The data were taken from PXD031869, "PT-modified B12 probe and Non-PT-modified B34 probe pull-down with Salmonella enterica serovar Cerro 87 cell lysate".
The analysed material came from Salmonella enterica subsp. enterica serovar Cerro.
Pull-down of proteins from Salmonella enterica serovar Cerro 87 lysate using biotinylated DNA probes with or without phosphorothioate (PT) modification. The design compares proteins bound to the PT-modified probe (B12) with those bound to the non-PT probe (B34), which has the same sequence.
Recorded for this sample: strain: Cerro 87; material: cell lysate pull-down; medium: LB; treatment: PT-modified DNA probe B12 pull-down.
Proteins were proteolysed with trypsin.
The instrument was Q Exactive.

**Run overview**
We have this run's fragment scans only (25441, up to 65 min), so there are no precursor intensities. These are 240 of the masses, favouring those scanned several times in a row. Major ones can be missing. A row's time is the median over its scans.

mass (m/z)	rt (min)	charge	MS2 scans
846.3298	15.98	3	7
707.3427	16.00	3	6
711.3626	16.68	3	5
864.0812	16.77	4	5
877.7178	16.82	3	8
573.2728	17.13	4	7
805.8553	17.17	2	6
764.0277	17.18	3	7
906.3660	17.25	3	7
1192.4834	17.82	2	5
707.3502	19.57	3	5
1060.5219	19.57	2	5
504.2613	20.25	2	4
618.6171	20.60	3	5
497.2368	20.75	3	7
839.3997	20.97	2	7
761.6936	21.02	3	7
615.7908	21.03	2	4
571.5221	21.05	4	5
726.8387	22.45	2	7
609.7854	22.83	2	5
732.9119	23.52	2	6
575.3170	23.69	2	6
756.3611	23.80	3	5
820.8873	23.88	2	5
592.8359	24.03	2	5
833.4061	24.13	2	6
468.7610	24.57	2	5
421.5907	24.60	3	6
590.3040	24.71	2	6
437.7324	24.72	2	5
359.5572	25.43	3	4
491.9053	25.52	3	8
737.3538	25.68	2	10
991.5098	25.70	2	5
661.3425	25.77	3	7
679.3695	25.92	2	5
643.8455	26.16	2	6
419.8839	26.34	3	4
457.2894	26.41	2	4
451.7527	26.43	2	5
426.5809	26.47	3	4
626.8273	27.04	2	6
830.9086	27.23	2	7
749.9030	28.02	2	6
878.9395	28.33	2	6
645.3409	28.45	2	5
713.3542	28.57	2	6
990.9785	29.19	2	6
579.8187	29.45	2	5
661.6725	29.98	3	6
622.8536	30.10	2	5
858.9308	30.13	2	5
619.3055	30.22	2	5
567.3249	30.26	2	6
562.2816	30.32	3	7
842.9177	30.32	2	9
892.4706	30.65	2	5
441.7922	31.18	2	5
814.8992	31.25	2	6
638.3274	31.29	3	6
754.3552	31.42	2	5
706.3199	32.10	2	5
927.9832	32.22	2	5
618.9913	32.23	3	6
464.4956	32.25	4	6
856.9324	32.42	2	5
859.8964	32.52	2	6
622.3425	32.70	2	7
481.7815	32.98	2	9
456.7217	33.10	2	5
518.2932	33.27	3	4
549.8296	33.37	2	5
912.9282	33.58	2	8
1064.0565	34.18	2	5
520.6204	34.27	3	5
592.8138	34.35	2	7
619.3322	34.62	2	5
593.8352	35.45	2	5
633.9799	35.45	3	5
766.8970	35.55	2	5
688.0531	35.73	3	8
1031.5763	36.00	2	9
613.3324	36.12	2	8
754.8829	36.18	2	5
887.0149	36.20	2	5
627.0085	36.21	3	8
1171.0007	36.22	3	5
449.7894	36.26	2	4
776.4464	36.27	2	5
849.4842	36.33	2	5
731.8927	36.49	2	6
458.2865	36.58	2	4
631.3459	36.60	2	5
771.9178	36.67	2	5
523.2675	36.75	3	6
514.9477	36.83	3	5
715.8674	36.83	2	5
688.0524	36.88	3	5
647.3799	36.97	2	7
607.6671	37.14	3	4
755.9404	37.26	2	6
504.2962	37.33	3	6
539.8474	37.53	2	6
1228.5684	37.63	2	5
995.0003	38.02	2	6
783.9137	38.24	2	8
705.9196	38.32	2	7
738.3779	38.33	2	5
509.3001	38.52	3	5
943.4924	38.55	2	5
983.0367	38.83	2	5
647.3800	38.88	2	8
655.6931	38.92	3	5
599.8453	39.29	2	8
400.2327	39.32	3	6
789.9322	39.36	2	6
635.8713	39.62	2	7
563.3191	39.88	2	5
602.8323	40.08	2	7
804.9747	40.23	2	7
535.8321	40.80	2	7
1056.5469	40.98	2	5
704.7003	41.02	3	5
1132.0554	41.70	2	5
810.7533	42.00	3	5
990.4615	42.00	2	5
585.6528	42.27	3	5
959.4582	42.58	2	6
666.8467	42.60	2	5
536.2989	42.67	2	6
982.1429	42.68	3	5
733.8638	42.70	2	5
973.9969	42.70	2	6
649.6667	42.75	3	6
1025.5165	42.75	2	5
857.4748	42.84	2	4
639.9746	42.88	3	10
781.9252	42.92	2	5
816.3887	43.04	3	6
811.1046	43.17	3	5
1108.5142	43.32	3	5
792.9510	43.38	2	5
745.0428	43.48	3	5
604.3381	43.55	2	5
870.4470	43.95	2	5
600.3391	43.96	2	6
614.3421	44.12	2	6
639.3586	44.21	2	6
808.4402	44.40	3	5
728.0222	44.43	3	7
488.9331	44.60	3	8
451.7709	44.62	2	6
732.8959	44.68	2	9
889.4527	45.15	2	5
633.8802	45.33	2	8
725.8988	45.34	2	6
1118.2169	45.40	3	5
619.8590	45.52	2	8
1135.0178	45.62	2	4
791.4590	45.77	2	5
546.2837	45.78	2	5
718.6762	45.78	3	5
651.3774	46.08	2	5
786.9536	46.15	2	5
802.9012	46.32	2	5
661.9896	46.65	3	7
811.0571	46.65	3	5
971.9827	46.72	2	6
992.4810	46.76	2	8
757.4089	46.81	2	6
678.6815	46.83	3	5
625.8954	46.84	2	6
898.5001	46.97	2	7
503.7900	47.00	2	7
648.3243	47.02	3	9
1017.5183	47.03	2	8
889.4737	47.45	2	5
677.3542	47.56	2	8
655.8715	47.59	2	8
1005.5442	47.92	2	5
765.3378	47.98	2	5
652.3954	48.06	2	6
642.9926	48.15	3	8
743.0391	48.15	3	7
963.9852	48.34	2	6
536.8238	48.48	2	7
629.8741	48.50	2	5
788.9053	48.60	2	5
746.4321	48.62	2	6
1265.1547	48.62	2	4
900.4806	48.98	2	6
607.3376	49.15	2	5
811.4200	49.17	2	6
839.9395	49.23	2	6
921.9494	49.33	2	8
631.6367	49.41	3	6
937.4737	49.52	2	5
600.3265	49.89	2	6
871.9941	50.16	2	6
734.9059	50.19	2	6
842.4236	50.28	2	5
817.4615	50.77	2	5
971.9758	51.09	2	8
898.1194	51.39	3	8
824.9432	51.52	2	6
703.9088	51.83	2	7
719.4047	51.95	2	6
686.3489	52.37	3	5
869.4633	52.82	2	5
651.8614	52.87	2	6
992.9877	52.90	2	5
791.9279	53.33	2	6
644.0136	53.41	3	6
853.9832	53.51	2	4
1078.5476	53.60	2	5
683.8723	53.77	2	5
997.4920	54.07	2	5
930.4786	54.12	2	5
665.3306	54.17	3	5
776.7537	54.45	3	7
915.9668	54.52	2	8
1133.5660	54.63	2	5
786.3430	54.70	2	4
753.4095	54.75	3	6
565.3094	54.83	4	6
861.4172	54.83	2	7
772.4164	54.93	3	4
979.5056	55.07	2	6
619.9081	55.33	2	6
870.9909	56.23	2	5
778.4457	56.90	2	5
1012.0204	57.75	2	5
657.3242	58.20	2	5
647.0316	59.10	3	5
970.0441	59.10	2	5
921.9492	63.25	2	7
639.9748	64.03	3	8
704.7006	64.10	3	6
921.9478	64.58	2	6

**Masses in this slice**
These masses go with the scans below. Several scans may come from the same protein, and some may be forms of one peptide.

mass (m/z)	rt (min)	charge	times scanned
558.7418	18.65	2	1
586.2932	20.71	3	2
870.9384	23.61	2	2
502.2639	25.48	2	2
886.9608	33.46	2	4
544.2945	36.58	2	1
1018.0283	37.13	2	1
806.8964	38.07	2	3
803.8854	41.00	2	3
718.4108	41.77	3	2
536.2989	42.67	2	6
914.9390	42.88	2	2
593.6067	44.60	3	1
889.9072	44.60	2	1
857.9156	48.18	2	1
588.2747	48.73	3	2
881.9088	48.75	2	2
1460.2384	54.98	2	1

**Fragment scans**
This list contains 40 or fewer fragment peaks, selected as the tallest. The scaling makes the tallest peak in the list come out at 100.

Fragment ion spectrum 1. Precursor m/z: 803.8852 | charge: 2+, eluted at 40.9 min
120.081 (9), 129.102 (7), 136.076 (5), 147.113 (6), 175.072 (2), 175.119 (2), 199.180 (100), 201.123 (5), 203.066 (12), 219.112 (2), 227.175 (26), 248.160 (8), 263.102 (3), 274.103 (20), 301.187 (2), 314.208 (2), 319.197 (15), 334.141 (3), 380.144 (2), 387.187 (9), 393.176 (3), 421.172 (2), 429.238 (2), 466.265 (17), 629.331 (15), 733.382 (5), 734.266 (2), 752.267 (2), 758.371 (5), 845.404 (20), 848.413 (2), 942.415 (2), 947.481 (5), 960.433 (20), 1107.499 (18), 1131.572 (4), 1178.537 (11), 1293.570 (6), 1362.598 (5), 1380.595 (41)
Peptide: LISDAFDSEYFATK (0.99)
From: Glycerol kinase (glpK, Q8ZKP3)
Peak identities: imm. F (120.081), y1-H2O (129.102), imm. Y (136.076), y1 (147.113), internal SD-CO (175.072), a2 (199.180), internal IS (201.123), internal SD (203.066), internal AF (219.112), b2 (227.175), y2 (248.160), internal FD (263.102), internal SDA (274.103), y3-H2O (301.187), b3 (314.208), y3 (319.197), internal DAF (334.141), internal SEY (380.144), internal ISDA (387.187), internal SDAF (421.172), b4 (429.238), y4 (466.265), y5 (629.331), y6 (758.371), y7 (845.404), y8-H2O (942.415), y8 (960.433), y9 (1107.499), y10 (1178.537), y11 (1293.570), y12-H2O (1362.598), y12 (1380.595)

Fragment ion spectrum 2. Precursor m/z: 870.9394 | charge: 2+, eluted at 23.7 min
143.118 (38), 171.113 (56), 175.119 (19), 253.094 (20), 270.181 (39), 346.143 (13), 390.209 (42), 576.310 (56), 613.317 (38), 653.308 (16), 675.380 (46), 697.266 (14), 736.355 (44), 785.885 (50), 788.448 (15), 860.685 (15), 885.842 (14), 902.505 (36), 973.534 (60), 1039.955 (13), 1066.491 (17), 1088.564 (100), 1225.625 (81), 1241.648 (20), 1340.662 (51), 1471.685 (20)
Peptide: AVVMDHDANIVSVSQR (0.99)
From: Glycerol kinase (glpK, Q8ZKP3)
Peak identities: a2 (143.118), b2 (171.113), y1 (175.119), internal DH (253.094), b3 (270.181), internal VMD (346.143), y3 (390.209), y5 (576.310), y11++ (613.317), b6 (653.308), y6 (675.380), y13++ (736.355), y14++ (785.885), y8 (902.505), y9 (973.534), b10 (1066.491), y10 (1088.564), y11 (1225.625), y12 (1340.662), y13 (1471.685)

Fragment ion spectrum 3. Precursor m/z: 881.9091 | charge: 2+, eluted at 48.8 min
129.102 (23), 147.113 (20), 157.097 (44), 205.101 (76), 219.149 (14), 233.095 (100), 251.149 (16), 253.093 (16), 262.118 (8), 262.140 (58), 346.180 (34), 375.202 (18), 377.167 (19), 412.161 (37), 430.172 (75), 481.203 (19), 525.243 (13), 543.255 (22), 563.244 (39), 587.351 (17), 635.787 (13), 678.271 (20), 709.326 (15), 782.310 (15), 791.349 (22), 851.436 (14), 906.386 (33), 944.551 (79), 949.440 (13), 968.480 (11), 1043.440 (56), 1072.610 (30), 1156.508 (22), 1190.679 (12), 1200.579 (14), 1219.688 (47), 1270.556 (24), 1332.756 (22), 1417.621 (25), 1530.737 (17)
Peptide: TMLFNIHDLDWDDK (0.99)
From: Glycerol kinase (glpK, Q8ZKP3)
Peak identities: y1-H2O (129.102), y1 (147.113), a2 (205.101), b2 (233.095), internal IH (251.149), internal HD (253.093), internal FN (262.118), y2 (262.140), b3 (346.180), internal LFN (375.202), y3 (377.167), internal HDLD (481.203), y4 (563.244), y10++ (635.787), y5 (678.271), y11++ (709.326), y6 (791.349), y7 (906.386), y8 (1043.440), y9 (1156.508), b10 (1200.579), y10 (1270.556), y11 (1417.621), y12 (1530.737)
Likely interfering peptide: EYHLFQPLFPTITR, charge 2, m/z 881.47; its peaks: b3 (430.172), b4 (543.255), y5 (587.351), y8 (944.551), y9 (1072.610), y10 (1219.688)

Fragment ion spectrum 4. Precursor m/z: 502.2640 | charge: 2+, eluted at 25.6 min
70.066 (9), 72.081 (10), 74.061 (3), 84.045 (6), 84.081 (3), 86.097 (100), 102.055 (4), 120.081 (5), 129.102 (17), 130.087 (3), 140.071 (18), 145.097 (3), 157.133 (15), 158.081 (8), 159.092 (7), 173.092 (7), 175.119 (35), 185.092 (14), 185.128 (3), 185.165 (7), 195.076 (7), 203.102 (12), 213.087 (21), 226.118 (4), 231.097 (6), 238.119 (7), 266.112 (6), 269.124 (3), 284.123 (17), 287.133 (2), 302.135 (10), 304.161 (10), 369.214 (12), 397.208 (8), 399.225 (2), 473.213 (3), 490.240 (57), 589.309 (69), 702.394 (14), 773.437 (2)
Peptide: ETAIVWER (0.99)
From: Glycerol kinase (glpK, Q8ZKP3)
Peak identities: imm. V (72.081), imm. T (74.061), imm. E-H2O (84.045), imm. L/I (86.097), a1 (102.055), internal TA-CO (145.097), internal AI-CO (157.133), imm. W (159.092), internal TA (173.092), y1 (175.119), internal AI (185.128), a2 (203.102), b2-H2O (213.087), b2 (231.097), b3-H2O (284.123), y2-NH3 (287.133), b3 (302.135), y2 (304.161), b4-H2O (397.208), y3-NH3 (473.213), y3 (490.240), y4 (589.309), y5 (702.394), y6 (773.437)

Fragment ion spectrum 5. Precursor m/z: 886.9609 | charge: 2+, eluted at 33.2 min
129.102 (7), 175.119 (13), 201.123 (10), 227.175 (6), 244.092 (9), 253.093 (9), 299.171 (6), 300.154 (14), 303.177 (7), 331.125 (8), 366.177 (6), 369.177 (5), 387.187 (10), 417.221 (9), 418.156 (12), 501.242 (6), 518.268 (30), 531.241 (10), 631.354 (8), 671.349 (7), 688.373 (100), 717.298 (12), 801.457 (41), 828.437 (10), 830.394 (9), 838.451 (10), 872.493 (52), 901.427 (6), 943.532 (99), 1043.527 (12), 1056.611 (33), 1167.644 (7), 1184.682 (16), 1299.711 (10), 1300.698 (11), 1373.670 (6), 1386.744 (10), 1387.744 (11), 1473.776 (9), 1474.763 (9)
Peptide: ADISSDQIAAIGITNQR (0.99)
From: Glycerol kinase (glpK, Q8ZKP3)
Peak identities: y1 (175.119), internal IS (201.123), internal DQ (244.092), b3 (300.154), y2 (303.177), internal SDQ (331.125), b4-H2O (369.177), b4 (387.187), y3 (417.221), internal SSDQ (418.156), y4-NH3 (501.242), y4 (518.268), y5 (631.354), y6-NH3 (671.349), y6 (688.373), b7 (717.298), y7 (801.457), b8 (830.394), y8 (872.493), b9 (901.427), y9 (943.532), y10 (1056.611), y11-NH3 (1167.644), y11 (1184.682), y12 (1299.711), y13 (1386.744), y13 isotope (1387.744), y14 (1473.776)

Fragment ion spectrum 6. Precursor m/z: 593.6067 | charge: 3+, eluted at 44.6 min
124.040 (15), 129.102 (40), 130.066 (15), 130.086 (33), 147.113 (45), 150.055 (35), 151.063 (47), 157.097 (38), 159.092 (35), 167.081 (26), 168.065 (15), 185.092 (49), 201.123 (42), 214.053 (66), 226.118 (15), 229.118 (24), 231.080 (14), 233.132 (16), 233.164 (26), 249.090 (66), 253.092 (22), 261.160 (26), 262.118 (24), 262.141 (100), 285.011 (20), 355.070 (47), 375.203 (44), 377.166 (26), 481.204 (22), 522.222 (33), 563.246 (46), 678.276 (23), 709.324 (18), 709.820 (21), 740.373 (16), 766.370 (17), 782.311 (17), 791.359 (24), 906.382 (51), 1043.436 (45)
Relative to scan 3, the neutral mass is about 15.99 Da heavier. The peaks in common include scan 3's y2, y3, y4, y5, y6, y7, y8 and y11++. Shifted by that mass: scan 3's b2 to 249.090.
Peptide: TM[Oxidation]LFNIHDLDWDDK (0.99)
From: Glycerol kinase (glpK, Q8ZKP3)
Peak identities: y1-H2O (129.102), y1-NH3 (130.086), y1 (147.113), imm. W (159.092), b2-CH4SO (185.092), internal DL-CO (201.123), internal DL (229.118), b2-H2O (231.080), internal LF-CO (233.164), b2 (249.090), internal HD (253.092), internal LF (261.160), internal FN (262.118), y2 (262.141), internal LFN (375.203), y3 (377.166), internal HDLD (481.204), y8++ (522.222), y4 (563.246), y5 (678.276), y11++ (709.324), y11++ isotope (709.820), y6 (791.359), y7 (906.382), y8 (1043.436)

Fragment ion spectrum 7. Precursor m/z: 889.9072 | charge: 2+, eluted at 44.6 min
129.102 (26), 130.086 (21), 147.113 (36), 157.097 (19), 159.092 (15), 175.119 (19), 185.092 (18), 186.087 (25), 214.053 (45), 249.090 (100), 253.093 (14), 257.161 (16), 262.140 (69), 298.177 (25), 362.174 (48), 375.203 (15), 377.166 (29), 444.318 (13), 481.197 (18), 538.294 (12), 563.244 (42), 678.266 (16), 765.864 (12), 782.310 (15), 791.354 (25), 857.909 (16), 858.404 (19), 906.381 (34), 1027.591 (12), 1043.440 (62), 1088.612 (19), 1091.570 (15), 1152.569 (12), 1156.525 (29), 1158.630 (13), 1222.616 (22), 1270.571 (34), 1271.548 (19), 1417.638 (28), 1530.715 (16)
Same neutral mass as scan 6, in a different charge state and at about the same time. Recurring here: scan 6's y1, y2, y3, y4, y5, y6, y7 and y8.
Peptide: TM[Oxidation]LFNIHDLDWDDK (0.99)
From: Glycerol kinase (glpK, Q8ZKP3)
Peak identities: y1-H2O (129.102), y1-NH3 (130.086), y1 (147.113), imm. W (159.092), b2-CH4SO (185.092), b2 (249.090), internal HD (253.093), y2 (262.140), b3-CH4SO (298.177), b3 (362.174), internal LFN (375.203), y3 (377.166), y4 (563.244), y5 (678.266), y12++ (765.864), y6 (791.354), precursor-CH4SO++ (857.909), precursor-CH4SO++ isotope (858.404), y7 (906.381), y8 (1043.440), b10-CH4SO (1152.569), y9 (1156.525), y10 (1270.571), y11 (1417.638), y12 (1530.715)

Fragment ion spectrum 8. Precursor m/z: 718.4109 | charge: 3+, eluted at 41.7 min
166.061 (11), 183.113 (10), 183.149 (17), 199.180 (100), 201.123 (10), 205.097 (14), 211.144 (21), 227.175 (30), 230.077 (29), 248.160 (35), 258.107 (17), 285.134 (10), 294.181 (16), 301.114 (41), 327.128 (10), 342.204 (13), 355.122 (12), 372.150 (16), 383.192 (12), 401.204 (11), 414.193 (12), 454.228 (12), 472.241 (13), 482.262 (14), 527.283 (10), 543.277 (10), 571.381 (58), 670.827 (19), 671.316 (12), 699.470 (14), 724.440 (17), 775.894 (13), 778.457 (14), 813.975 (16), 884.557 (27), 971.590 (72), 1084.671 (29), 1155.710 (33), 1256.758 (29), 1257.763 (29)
Peptide: LLDNAAADLTAISGQKPLITK (0.99)
From: Large ribosomal subunit protein uL5 (rplE, P62405)
Peak identities: internal IS-H2O (183.113), internal PL-CO (183.149), a2 (199.180), internal IS (201.123), internal PL (211.144), b2 (227.175), internal DN (230.077), y2 (248.160), internal AAD (258.107), internal DNA (301.114), b3 (342.204), internal DNAA (372.150), internal ADLT (401.204), b5 (527.283), y5 (571.381), y6 (699.470), y15++ (778.457), y16++ (813.975), y8 (884.557), y9 (971.590), y10 (1084.671), y11 (1155.710), y12 (1256.758), y12 isotope (1257.763)

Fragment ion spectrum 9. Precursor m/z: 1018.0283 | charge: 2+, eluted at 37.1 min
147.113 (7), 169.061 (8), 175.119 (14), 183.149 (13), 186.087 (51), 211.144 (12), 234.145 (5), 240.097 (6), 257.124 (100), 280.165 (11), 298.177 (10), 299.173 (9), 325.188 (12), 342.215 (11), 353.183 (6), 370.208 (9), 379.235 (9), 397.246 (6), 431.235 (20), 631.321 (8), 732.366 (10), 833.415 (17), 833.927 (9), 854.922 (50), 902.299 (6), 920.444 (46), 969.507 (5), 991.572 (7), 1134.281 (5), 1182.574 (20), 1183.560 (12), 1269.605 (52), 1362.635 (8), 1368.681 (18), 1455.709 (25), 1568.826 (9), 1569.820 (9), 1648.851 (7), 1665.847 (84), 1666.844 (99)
Peptide: GQALPLSVSYVSTTAEGAQR (0.99)
From: Chain length determinant protein (wzzB, A0A2T9Q7E6)
Peak identities: b2-NH3 (169.061), y1 (175.119), internal LP-CO (183.149), b2 (186.087), internal LP (211.144), b3-NH3 (240.097), b3 (257.124), internal PLS-H2O (280.165), internal PLS (298.177), a4 (342.215), b4-NH3 (353.183), b4 (370.208), internal PLSV (397.246), y4 (431.235), y6 (631.321), y7 (732.366), y8 (833.415), y9 (920.444), y11 (1182.574), y12 (1269.605), y13 (1368.681), y14 (1455.709), y16 (1665.847), y16 isotope (1666.844)

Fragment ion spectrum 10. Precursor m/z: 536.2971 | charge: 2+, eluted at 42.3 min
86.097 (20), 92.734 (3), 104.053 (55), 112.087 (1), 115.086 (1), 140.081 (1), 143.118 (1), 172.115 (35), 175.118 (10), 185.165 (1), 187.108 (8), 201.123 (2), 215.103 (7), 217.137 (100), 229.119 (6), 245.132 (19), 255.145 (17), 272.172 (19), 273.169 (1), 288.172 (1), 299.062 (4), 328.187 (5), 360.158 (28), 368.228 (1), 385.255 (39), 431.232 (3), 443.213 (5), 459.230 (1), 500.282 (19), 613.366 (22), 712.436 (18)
Peptide: MLDVLDIPR (0.99)
From: Glycerol kinase (glpK, Q8ZKP3)
Peak identities: imm. L/I (86.097), imm. M (104.053), imm. R-NH3 (112.087), y1 (175.118), internal DV-CO (187.108), internal LD-CO (201.123), internal DV (215.103), a2 (217.137), internal LD (229.119), b2 (245.132), y2-NH3 (255.145), y2 (272.172), internal LDV (328.187), b3 (360.158), y3-NH3 (368.228), y3 (385.255), a4 (431.232), internal DVLD (443.213), b4 (459.230), y4 (500.282), y5 (613.366), y6 (712.436)

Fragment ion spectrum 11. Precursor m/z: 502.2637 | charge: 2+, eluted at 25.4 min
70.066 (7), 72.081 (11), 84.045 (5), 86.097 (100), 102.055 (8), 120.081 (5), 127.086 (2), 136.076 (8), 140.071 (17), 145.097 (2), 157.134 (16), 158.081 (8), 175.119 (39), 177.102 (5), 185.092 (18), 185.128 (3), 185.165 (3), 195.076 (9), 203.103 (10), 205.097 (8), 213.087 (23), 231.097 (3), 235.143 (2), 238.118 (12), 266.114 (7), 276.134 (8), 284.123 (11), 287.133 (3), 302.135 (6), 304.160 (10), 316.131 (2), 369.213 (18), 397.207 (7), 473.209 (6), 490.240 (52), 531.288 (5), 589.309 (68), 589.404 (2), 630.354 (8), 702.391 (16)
The same precursor as scan 4 and at about the same time. The peaks in common include that scan's b2, b3, y1, y2, y3, y4 and y5.
Peptide: ETAIVWER (0.99)
From: Glycerol kinase (glpK, Q8ZKP3)
Peak identities: imm. V (72.081), imm. E-H2O (84.045), imm. L/I (86.097), a1 (102.055), internal AI-CO (157.134), y1 (175.119), internal AI (185.128), a2 (203.103), b2-H2O (213.087), b2 (231.097), b3-H2O (284.123), y2-NH3 (287.133), b3 (302.135), y2 (304.160), internal WE (316.131), b4-H2O (397.207), y3-NH3 (473.209), y3 (490.240), y4 (589.309), y5 (702.391)

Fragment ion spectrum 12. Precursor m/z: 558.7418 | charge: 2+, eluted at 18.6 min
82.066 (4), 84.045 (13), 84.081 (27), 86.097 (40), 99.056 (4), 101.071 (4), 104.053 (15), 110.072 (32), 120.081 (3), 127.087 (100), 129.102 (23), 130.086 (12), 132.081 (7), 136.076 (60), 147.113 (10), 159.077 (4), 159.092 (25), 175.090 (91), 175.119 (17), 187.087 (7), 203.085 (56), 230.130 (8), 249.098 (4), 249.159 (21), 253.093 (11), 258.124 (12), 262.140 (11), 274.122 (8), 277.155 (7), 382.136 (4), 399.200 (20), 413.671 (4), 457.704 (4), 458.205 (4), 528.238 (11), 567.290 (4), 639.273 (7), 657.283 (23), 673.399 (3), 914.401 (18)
Peptide: AMAWEEHDK (0.99)
From: Glycerol kinase (glpK, Q8ZKP3)
Peak identities: imm. E-H2O (84.045), imm. K-NH3 (84.081), imm. M (104.053), imm. H (110.072), y1-H2O (129.102), y1-NH3 (130.086), y1 (147.113), imm. W (159.092), a2 (175.090), b2 (203.085), internal AW-CO (230.130), internal HD (253.093), internal AW (258.124), y2 (262.140), b3 (274.122), internal EHD (382.136), y3 (399.200), y6-NH3++ (413.671), y7++ (457.704), y7++ isotope (458.205), y4 (528.238), y5-H2O (639.273), y5 (657.283), y7 (914.401)

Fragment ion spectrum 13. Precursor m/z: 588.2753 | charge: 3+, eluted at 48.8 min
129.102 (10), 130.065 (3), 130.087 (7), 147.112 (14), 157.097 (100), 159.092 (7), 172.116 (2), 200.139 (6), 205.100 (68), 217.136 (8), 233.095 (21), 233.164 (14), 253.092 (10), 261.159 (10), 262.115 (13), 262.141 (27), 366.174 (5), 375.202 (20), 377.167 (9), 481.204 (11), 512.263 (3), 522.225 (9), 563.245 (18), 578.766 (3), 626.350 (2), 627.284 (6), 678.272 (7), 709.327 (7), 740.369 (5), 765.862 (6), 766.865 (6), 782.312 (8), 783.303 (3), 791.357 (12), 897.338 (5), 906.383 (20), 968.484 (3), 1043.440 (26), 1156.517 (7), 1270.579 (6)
The same neutral mass as scan 3, in a different charge state and at about the same time. The peaks in common include scan 3's y4, y5, y6, y7, y8, y9, y10 and y11++.
Peptide: TMLFNIHDLDWDDK (0.99)
From: Glycerol kinase (glpK, Q8ZKP3)
Peak identities: y1-H2O (129.102), y1-NH3 (130.087), y1 (147.112), imm. W (159.092), a2 (205.100), b2 (233.095), internal LF-CO (233.164), internal HD (253.092), internal LF (261.159), y2 (262.141), internal IHD (366.174), internal LFN (375.202), y3 (377.167), internal HDLD (481.204), internal FNIH (512.263), y8++ (522.225), y4 (563.245), y9++ (578.766), y5 (678.272), y11++ (709.327), y12++ (765.862), y6 (791.357), y7 (906.383), y8 (1043.440), y9 (1156.517), y10 (1270.579)

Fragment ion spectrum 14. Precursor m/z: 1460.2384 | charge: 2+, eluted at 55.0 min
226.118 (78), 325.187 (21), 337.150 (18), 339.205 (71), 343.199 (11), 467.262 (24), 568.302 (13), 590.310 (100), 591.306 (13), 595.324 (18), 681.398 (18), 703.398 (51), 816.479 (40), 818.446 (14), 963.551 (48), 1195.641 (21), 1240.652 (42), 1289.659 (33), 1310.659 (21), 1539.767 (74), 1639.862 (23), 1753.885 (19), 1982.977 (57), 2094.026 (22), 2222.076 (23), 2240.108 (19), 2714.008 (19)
Peptide: ITQPQIQQTQDVTQDTMFLLGSDALK (0.90)
From: Chain length determinant protein (wzzB, A0A2T9Q7E6)
Peak identities: internal QP (226.118), b3-H2O (325.187), internal PQI (339.205), b3 (343.199), internal QPQI (467.262), b5 (568.302), y6 (590.310), internal PQIQQ (595.324), b6 (681.398), y7 (703.398), y8 (816.479), y9 (963.551), y11 (1195.641), y12 (1310.659), y14 (1539.767), y16 (1753.885), y18 (1982.977), y19-NH3 (2094.026), y20-NH3 (2222.076)

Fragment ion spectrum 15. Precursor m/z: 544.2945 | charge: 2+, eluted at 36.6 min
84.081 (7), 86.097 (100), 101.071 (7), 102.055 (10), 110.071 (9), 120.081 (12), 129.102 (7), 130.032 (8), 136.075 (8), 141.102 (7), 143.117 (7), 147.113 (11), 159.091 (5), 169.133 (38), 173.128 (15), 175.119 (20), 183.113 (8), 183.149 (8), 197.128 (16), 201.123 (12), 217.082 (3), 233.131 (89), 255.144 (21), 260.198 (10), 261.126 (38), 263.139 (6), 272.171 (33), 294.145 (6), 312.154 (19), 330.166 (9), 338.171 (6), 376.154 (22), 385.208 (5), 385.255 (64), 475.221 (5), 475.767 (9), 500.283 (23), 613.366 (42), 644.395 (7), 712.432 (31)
Relative to scan 10, the neutral mass is about 15.99 Da heavier. Recurring here: scan 10's y1, y2, y3, y4, y5 and y6. Moved by the same mass: scan 10's b2 to 261.126, b3 to 376.154, b4 to 475.221.
Peptide: M[Oxidation]LDVLDIPR (0.99)
From: Glycerol kinase (glpK, Q8ZKP3)
Peak identities: imm. L/I (86.097), y1 (175.119), b2-CH4SO (197.128), a2 (233.131), y2-NH3 (255.144), b2 (261.126), y2 (272.171), b3-CH4SO (312.154), b3 (376.154), y3 (385.255), b4 (475.221), y4 (500.283), y5 (613.366), y6 (712.432)

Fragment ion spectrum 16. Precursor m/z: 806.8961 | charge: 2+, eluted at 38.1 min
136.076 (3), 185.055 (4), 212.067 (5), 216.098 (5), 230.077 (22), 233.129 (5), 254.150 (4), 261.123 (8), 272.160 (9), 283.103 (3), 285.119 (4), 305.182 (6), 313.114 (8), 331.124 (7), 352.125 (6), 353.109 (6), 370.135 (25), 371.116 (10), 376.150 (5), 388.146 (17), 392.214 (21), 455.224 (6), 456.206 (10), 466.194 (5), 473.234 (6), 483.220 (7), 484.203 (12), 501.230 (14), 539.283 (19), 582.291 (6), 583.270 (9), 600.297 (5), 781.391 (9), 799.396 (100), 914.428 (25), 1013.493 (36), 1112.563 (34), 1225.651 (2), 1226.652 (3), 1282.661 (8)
Peptide: DNTGLVVDPYFSGTK (0.99)
From: Glycerol kinase (glpK, Q8ZKP3)
Peak identities: imm. Y (136.076), b2-H2O (212.067), internal NT (216.098), b2 (230.077), internal PY-CO (233.129), internal TGL-H2O (254.150), internal PY (261.123), internal TGL (272.160), y3 (305.182), b3-H2O (313.114), b3 (331.124), b4-H2O (370.135), b4-NH3 (371.116), internal DPY (376.150), b4 (388.146), y4 (392.214), a5 (473.234), b5-H2O (483.220), b5-NH3 (484.203), b5 (501.230), y5 (539.283), b6-H2O (582.291), b6-NH3 (583.270), b6 (600.297), y7-H2O (781.391), y7 (799.396), y8 (914.428), y9 (1013.493), y10 (1112.563), y11 (1225.651), y11 isotope (1226.652), y12 (1282.661)

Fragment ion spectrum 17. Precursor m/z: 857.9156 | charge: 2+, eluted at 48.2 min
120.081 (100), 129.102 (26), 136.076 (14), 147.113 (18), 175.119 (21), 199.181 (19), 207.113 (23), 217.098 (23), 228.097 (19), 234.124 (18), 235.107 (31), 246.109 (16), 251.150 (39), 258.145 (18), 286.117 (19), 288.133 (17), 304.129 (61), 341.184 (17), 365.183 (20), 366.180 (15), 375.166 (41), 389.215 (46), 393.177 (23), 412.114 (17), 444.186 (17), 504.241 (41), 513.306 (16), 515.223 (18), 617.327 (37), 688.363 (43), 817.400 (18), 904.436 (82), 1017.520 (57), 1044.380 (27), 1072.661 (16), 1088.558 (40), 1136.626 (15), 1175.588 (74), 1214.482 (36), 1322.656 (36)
Peptide: FSSAFSALSEALDNQK (0.99)
From: Chain length determinant protein (wzzB, A0A2T9Q7E6)
Peak identities: imm. F (120.081), y1-H2O (129.102), y1 (147.113), a2 (207.113), b2-H2O (217.098), internal SSA-H2O (228.097), b2 (235.107), internal SSA (246.109), y2-NH3 (258.145), b3-H2O (304.129), a4 (365.183), b4-H2O (375.166), y3 (389.215), b4 (393.177), y4 (504.241), y5 (617.327), y6 (688.363), y7 (817.400), y8 (904.436), y9 (1017.520), y10 (1088.558), y11 (1175.588), y12 (1322.656)

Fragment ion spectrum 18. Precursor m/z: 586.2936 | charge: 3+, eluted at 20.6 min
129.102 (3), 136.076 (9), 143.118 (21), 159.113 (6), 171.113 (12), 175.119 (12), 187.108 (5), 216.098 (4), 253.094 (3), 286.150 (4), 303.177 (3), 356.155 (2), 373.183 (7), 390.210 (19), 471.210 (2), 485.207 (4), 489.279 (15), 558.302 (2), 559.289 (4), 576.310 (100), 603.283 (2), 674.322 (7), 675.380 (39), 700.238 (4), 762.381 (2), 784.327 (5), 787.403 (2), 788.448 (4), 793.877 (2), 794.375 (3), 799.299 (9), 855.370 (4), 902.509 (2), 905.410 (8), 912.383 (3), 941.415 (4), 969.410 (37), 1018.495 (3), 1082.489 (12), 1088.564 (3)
Against scan 2, this peptide measures about 15.99 Da heavier. Shared peaks include that scan's b2, y1, y3, y5, y6, y8 and y10. Shifted by that mass, divided by the ion's charge: that scan's b10 to 1082.489, y14++ to 793.877.
Peptide: AVVM[Oxidation]DHDANIVSVSQR (0.99)
From: Glycerol kinase (glpK, Q8ZKP3)
Peak identities: a2 (143.118), internal VS-CO (159.113), b2 (171.113), y1 (175.119), internal VS (187.108), internal SQ (216.098), internal DH (253.094), y2-NH3 (286.150), y2 (303.177), y3-NH3 (373.183), y3 (390.210), b9++ (485.207), y4 (489.279), y5-H2O (558.302), y5-NH3 (559.289), y5 (576.310), y6 (675.380), b7 (784.327), y7 (788.448), y14++ (793.877), y14++ isotope (794.375), b8 (855.370), y8 (902.509), b9-CH4SO (905.410), a9 (941.415), b9 (969.410), b10-CH4SO (1018.495), b10 (1082.489), y10 (1088.564)

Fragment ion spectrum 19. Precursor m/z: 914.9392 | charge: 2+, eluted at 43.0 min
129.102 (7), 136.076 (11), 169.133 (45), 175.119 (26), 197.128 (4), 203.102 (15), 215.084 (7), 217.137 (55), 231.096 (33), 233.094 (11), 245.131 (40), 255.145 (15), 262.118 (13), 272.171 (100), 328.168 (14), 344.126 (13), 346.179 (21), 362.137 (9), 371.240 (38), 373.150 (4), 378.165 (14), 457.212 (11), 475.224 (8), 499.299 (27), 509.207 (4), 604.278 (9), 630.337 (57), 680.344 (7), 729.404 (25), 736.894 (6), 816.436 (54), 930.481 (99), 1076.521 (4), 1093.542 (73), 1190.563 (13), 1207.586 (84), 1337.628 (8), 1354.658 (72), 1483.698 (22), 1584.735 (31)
Peptide: LMTEFNYNSVMQVPR (0.99)
From: Large ribosomal subunit protein uL5 (rplE, P62405)
Peak identities: imm. Y (136.076), internal VP-CO (169.133), y1 (175.119), internal VP (197.128), internal TE-CO (203.102), internal MT-H2O (215.084), a2 (217.137), internal TE (231.096), internal MT (233.094), b2 (245.131), y2-NH3 (255.145), internal FN (262.118), y2 (272.171), b3-H2O (328.168), internal MTE-H2O (344.126), b3 (346.179), internal MTE (362.137), y3 (371.240), internal TEF (378.165), b4-H2O (457.212), b4 (475.224), y4 (499.299), internal MTEF (509.207), b5-H2O (604.278), y5 (630.337), y6 (729.404), y7 (816.436), y8 (930.481), y9-NH3 (1076.521), y9 (1093.542), y10-NH3 (1190.563), y10 (1207.586), y11-NH3 (1337.628), y11 (1354.658), y12 (1483.698), y13 (1584.735)

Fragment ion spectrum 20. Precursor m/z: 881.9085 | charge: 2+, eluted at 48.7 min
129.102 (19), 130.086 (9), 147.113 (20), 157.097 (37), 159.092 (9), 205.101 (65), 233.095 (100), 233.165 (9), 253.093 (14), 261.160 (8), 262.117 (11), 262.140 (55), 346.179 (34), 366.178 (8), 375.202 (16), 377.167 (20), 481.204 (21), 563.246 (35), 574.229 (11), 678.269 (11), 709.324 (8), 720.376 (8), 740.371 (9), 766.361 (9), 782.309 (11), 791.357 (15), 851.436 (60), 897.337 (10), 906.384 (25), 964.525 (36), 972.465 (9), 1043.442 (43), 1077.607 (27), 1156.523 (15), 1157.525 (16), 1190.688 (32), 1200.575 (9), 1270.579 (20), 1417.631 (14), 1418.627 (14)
The same precursor as scan 3 and at about the same time. Shared peaks include that scan's y5, y6, y7, y8, y9, y10, y11 and y11++.
Peptide: TMLFNIHDLDWDDK (0.99)
From: Glycerol kinase (glpK, Q8ZKP3)
Peak identities: y1-H2O (129.102), y1-NH3 (130.086), y1 (147.113), imm. W (159.092), a2 (205.101), b2 (233.095), internal LF-CO (233.165), internal HD (253.093), internal LF (261.160), internal FN (262.117), y2 (262.140), b3 (346.179), internal IHD (366.178), internal LFN (375.202), y3 (377.167), internal HDLD (481.204), y4 (563.246), y5 (678.269), y11++ (709.324), b6 (720.376), y6 (791.357), y7 (906.384), b8 (972.465), y8 (1043.442), y9 (1156.523), y9 isotope (1157.525), b10 (1200.575), y10 (1270.579), y11 (1417.631), y11 isotope (1418.627)
Likely interfering peptide: MNDNVLLIGASGFVGTR, charge 2, m/z 882.46; its peaks: b5 (574.229), y9 (851.436), y10 (964.525), y11 (1077.607), y12 (1190.688)

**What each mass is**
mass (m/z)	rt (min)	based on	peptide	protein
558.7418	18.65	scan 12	AMAWEEHDK	glpK
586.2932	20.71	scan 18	AVVM[Oxidation]DHDANIVSVSQR	glpK
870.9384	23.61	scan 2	AVVMDHDANIVSVSQR	glpK
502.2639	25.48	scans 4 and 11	ETAIVWER	glpK
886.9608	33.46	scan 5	ADISSDQIAAIGITNQR	glpK
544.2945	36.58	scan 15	M[Oxidation]LDVLDIPR	glpK
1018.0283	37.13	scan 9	GQALPLSVSYVSTTAEGAQR	wzzB
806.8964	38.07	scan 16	DNTGLVVDPYFSGTK	glpK
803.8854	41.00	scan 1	LISDAFDSEYFATK	glpK
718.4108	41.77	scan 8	LLDNAAADLTAISGQKPLITK	rplE
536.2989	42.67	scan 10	MLDVLDIPR	glpK
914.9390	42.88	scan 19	LMTEFNYNSVMQVPR	rplE
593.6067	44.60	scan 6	TM[Oxidation]LFNIHDLDWDDK	glpK
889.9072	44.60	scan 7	TM[Oxidation]LFNIHDLDWDDK	glpK
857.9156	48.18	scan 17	FSSAFSALSEALDNQK	wzzB
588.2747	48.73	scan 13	TMLFNIHDLDWDDK	glpK
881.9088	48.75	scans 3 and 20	TMLFNIHDLDWDDK	glpK
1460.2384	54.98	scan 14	ITQPQIQQTQDVTQDTMFLLGSDALK	wzzB

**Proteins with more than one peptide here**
- Scans 1, 2, 3, 4, 5, 6, 7, 10, 11, 12, 13, 15, 16, 18 and 20: 8 peptides of Glycerol kinase (glpK, Q8ZKP3). These scans cover residues 19-34, 68-92, 127-141, 190-212, 323-336 and 494-502 of its 502 residues.
- Scans 8 and 19: 2 peptides of Large ribosomal subunit protein uL5 (rplE, P62405). These scans cover residues 16-30 and 49-69 of its 179 residues.
- Scans 9, 14 and 17: 3 peptides of Chain length determinant protein (wzzB, A0A2T9Q7E6). These scans cover residues 99-114, 127-146 and 212-237 of its 327 residues.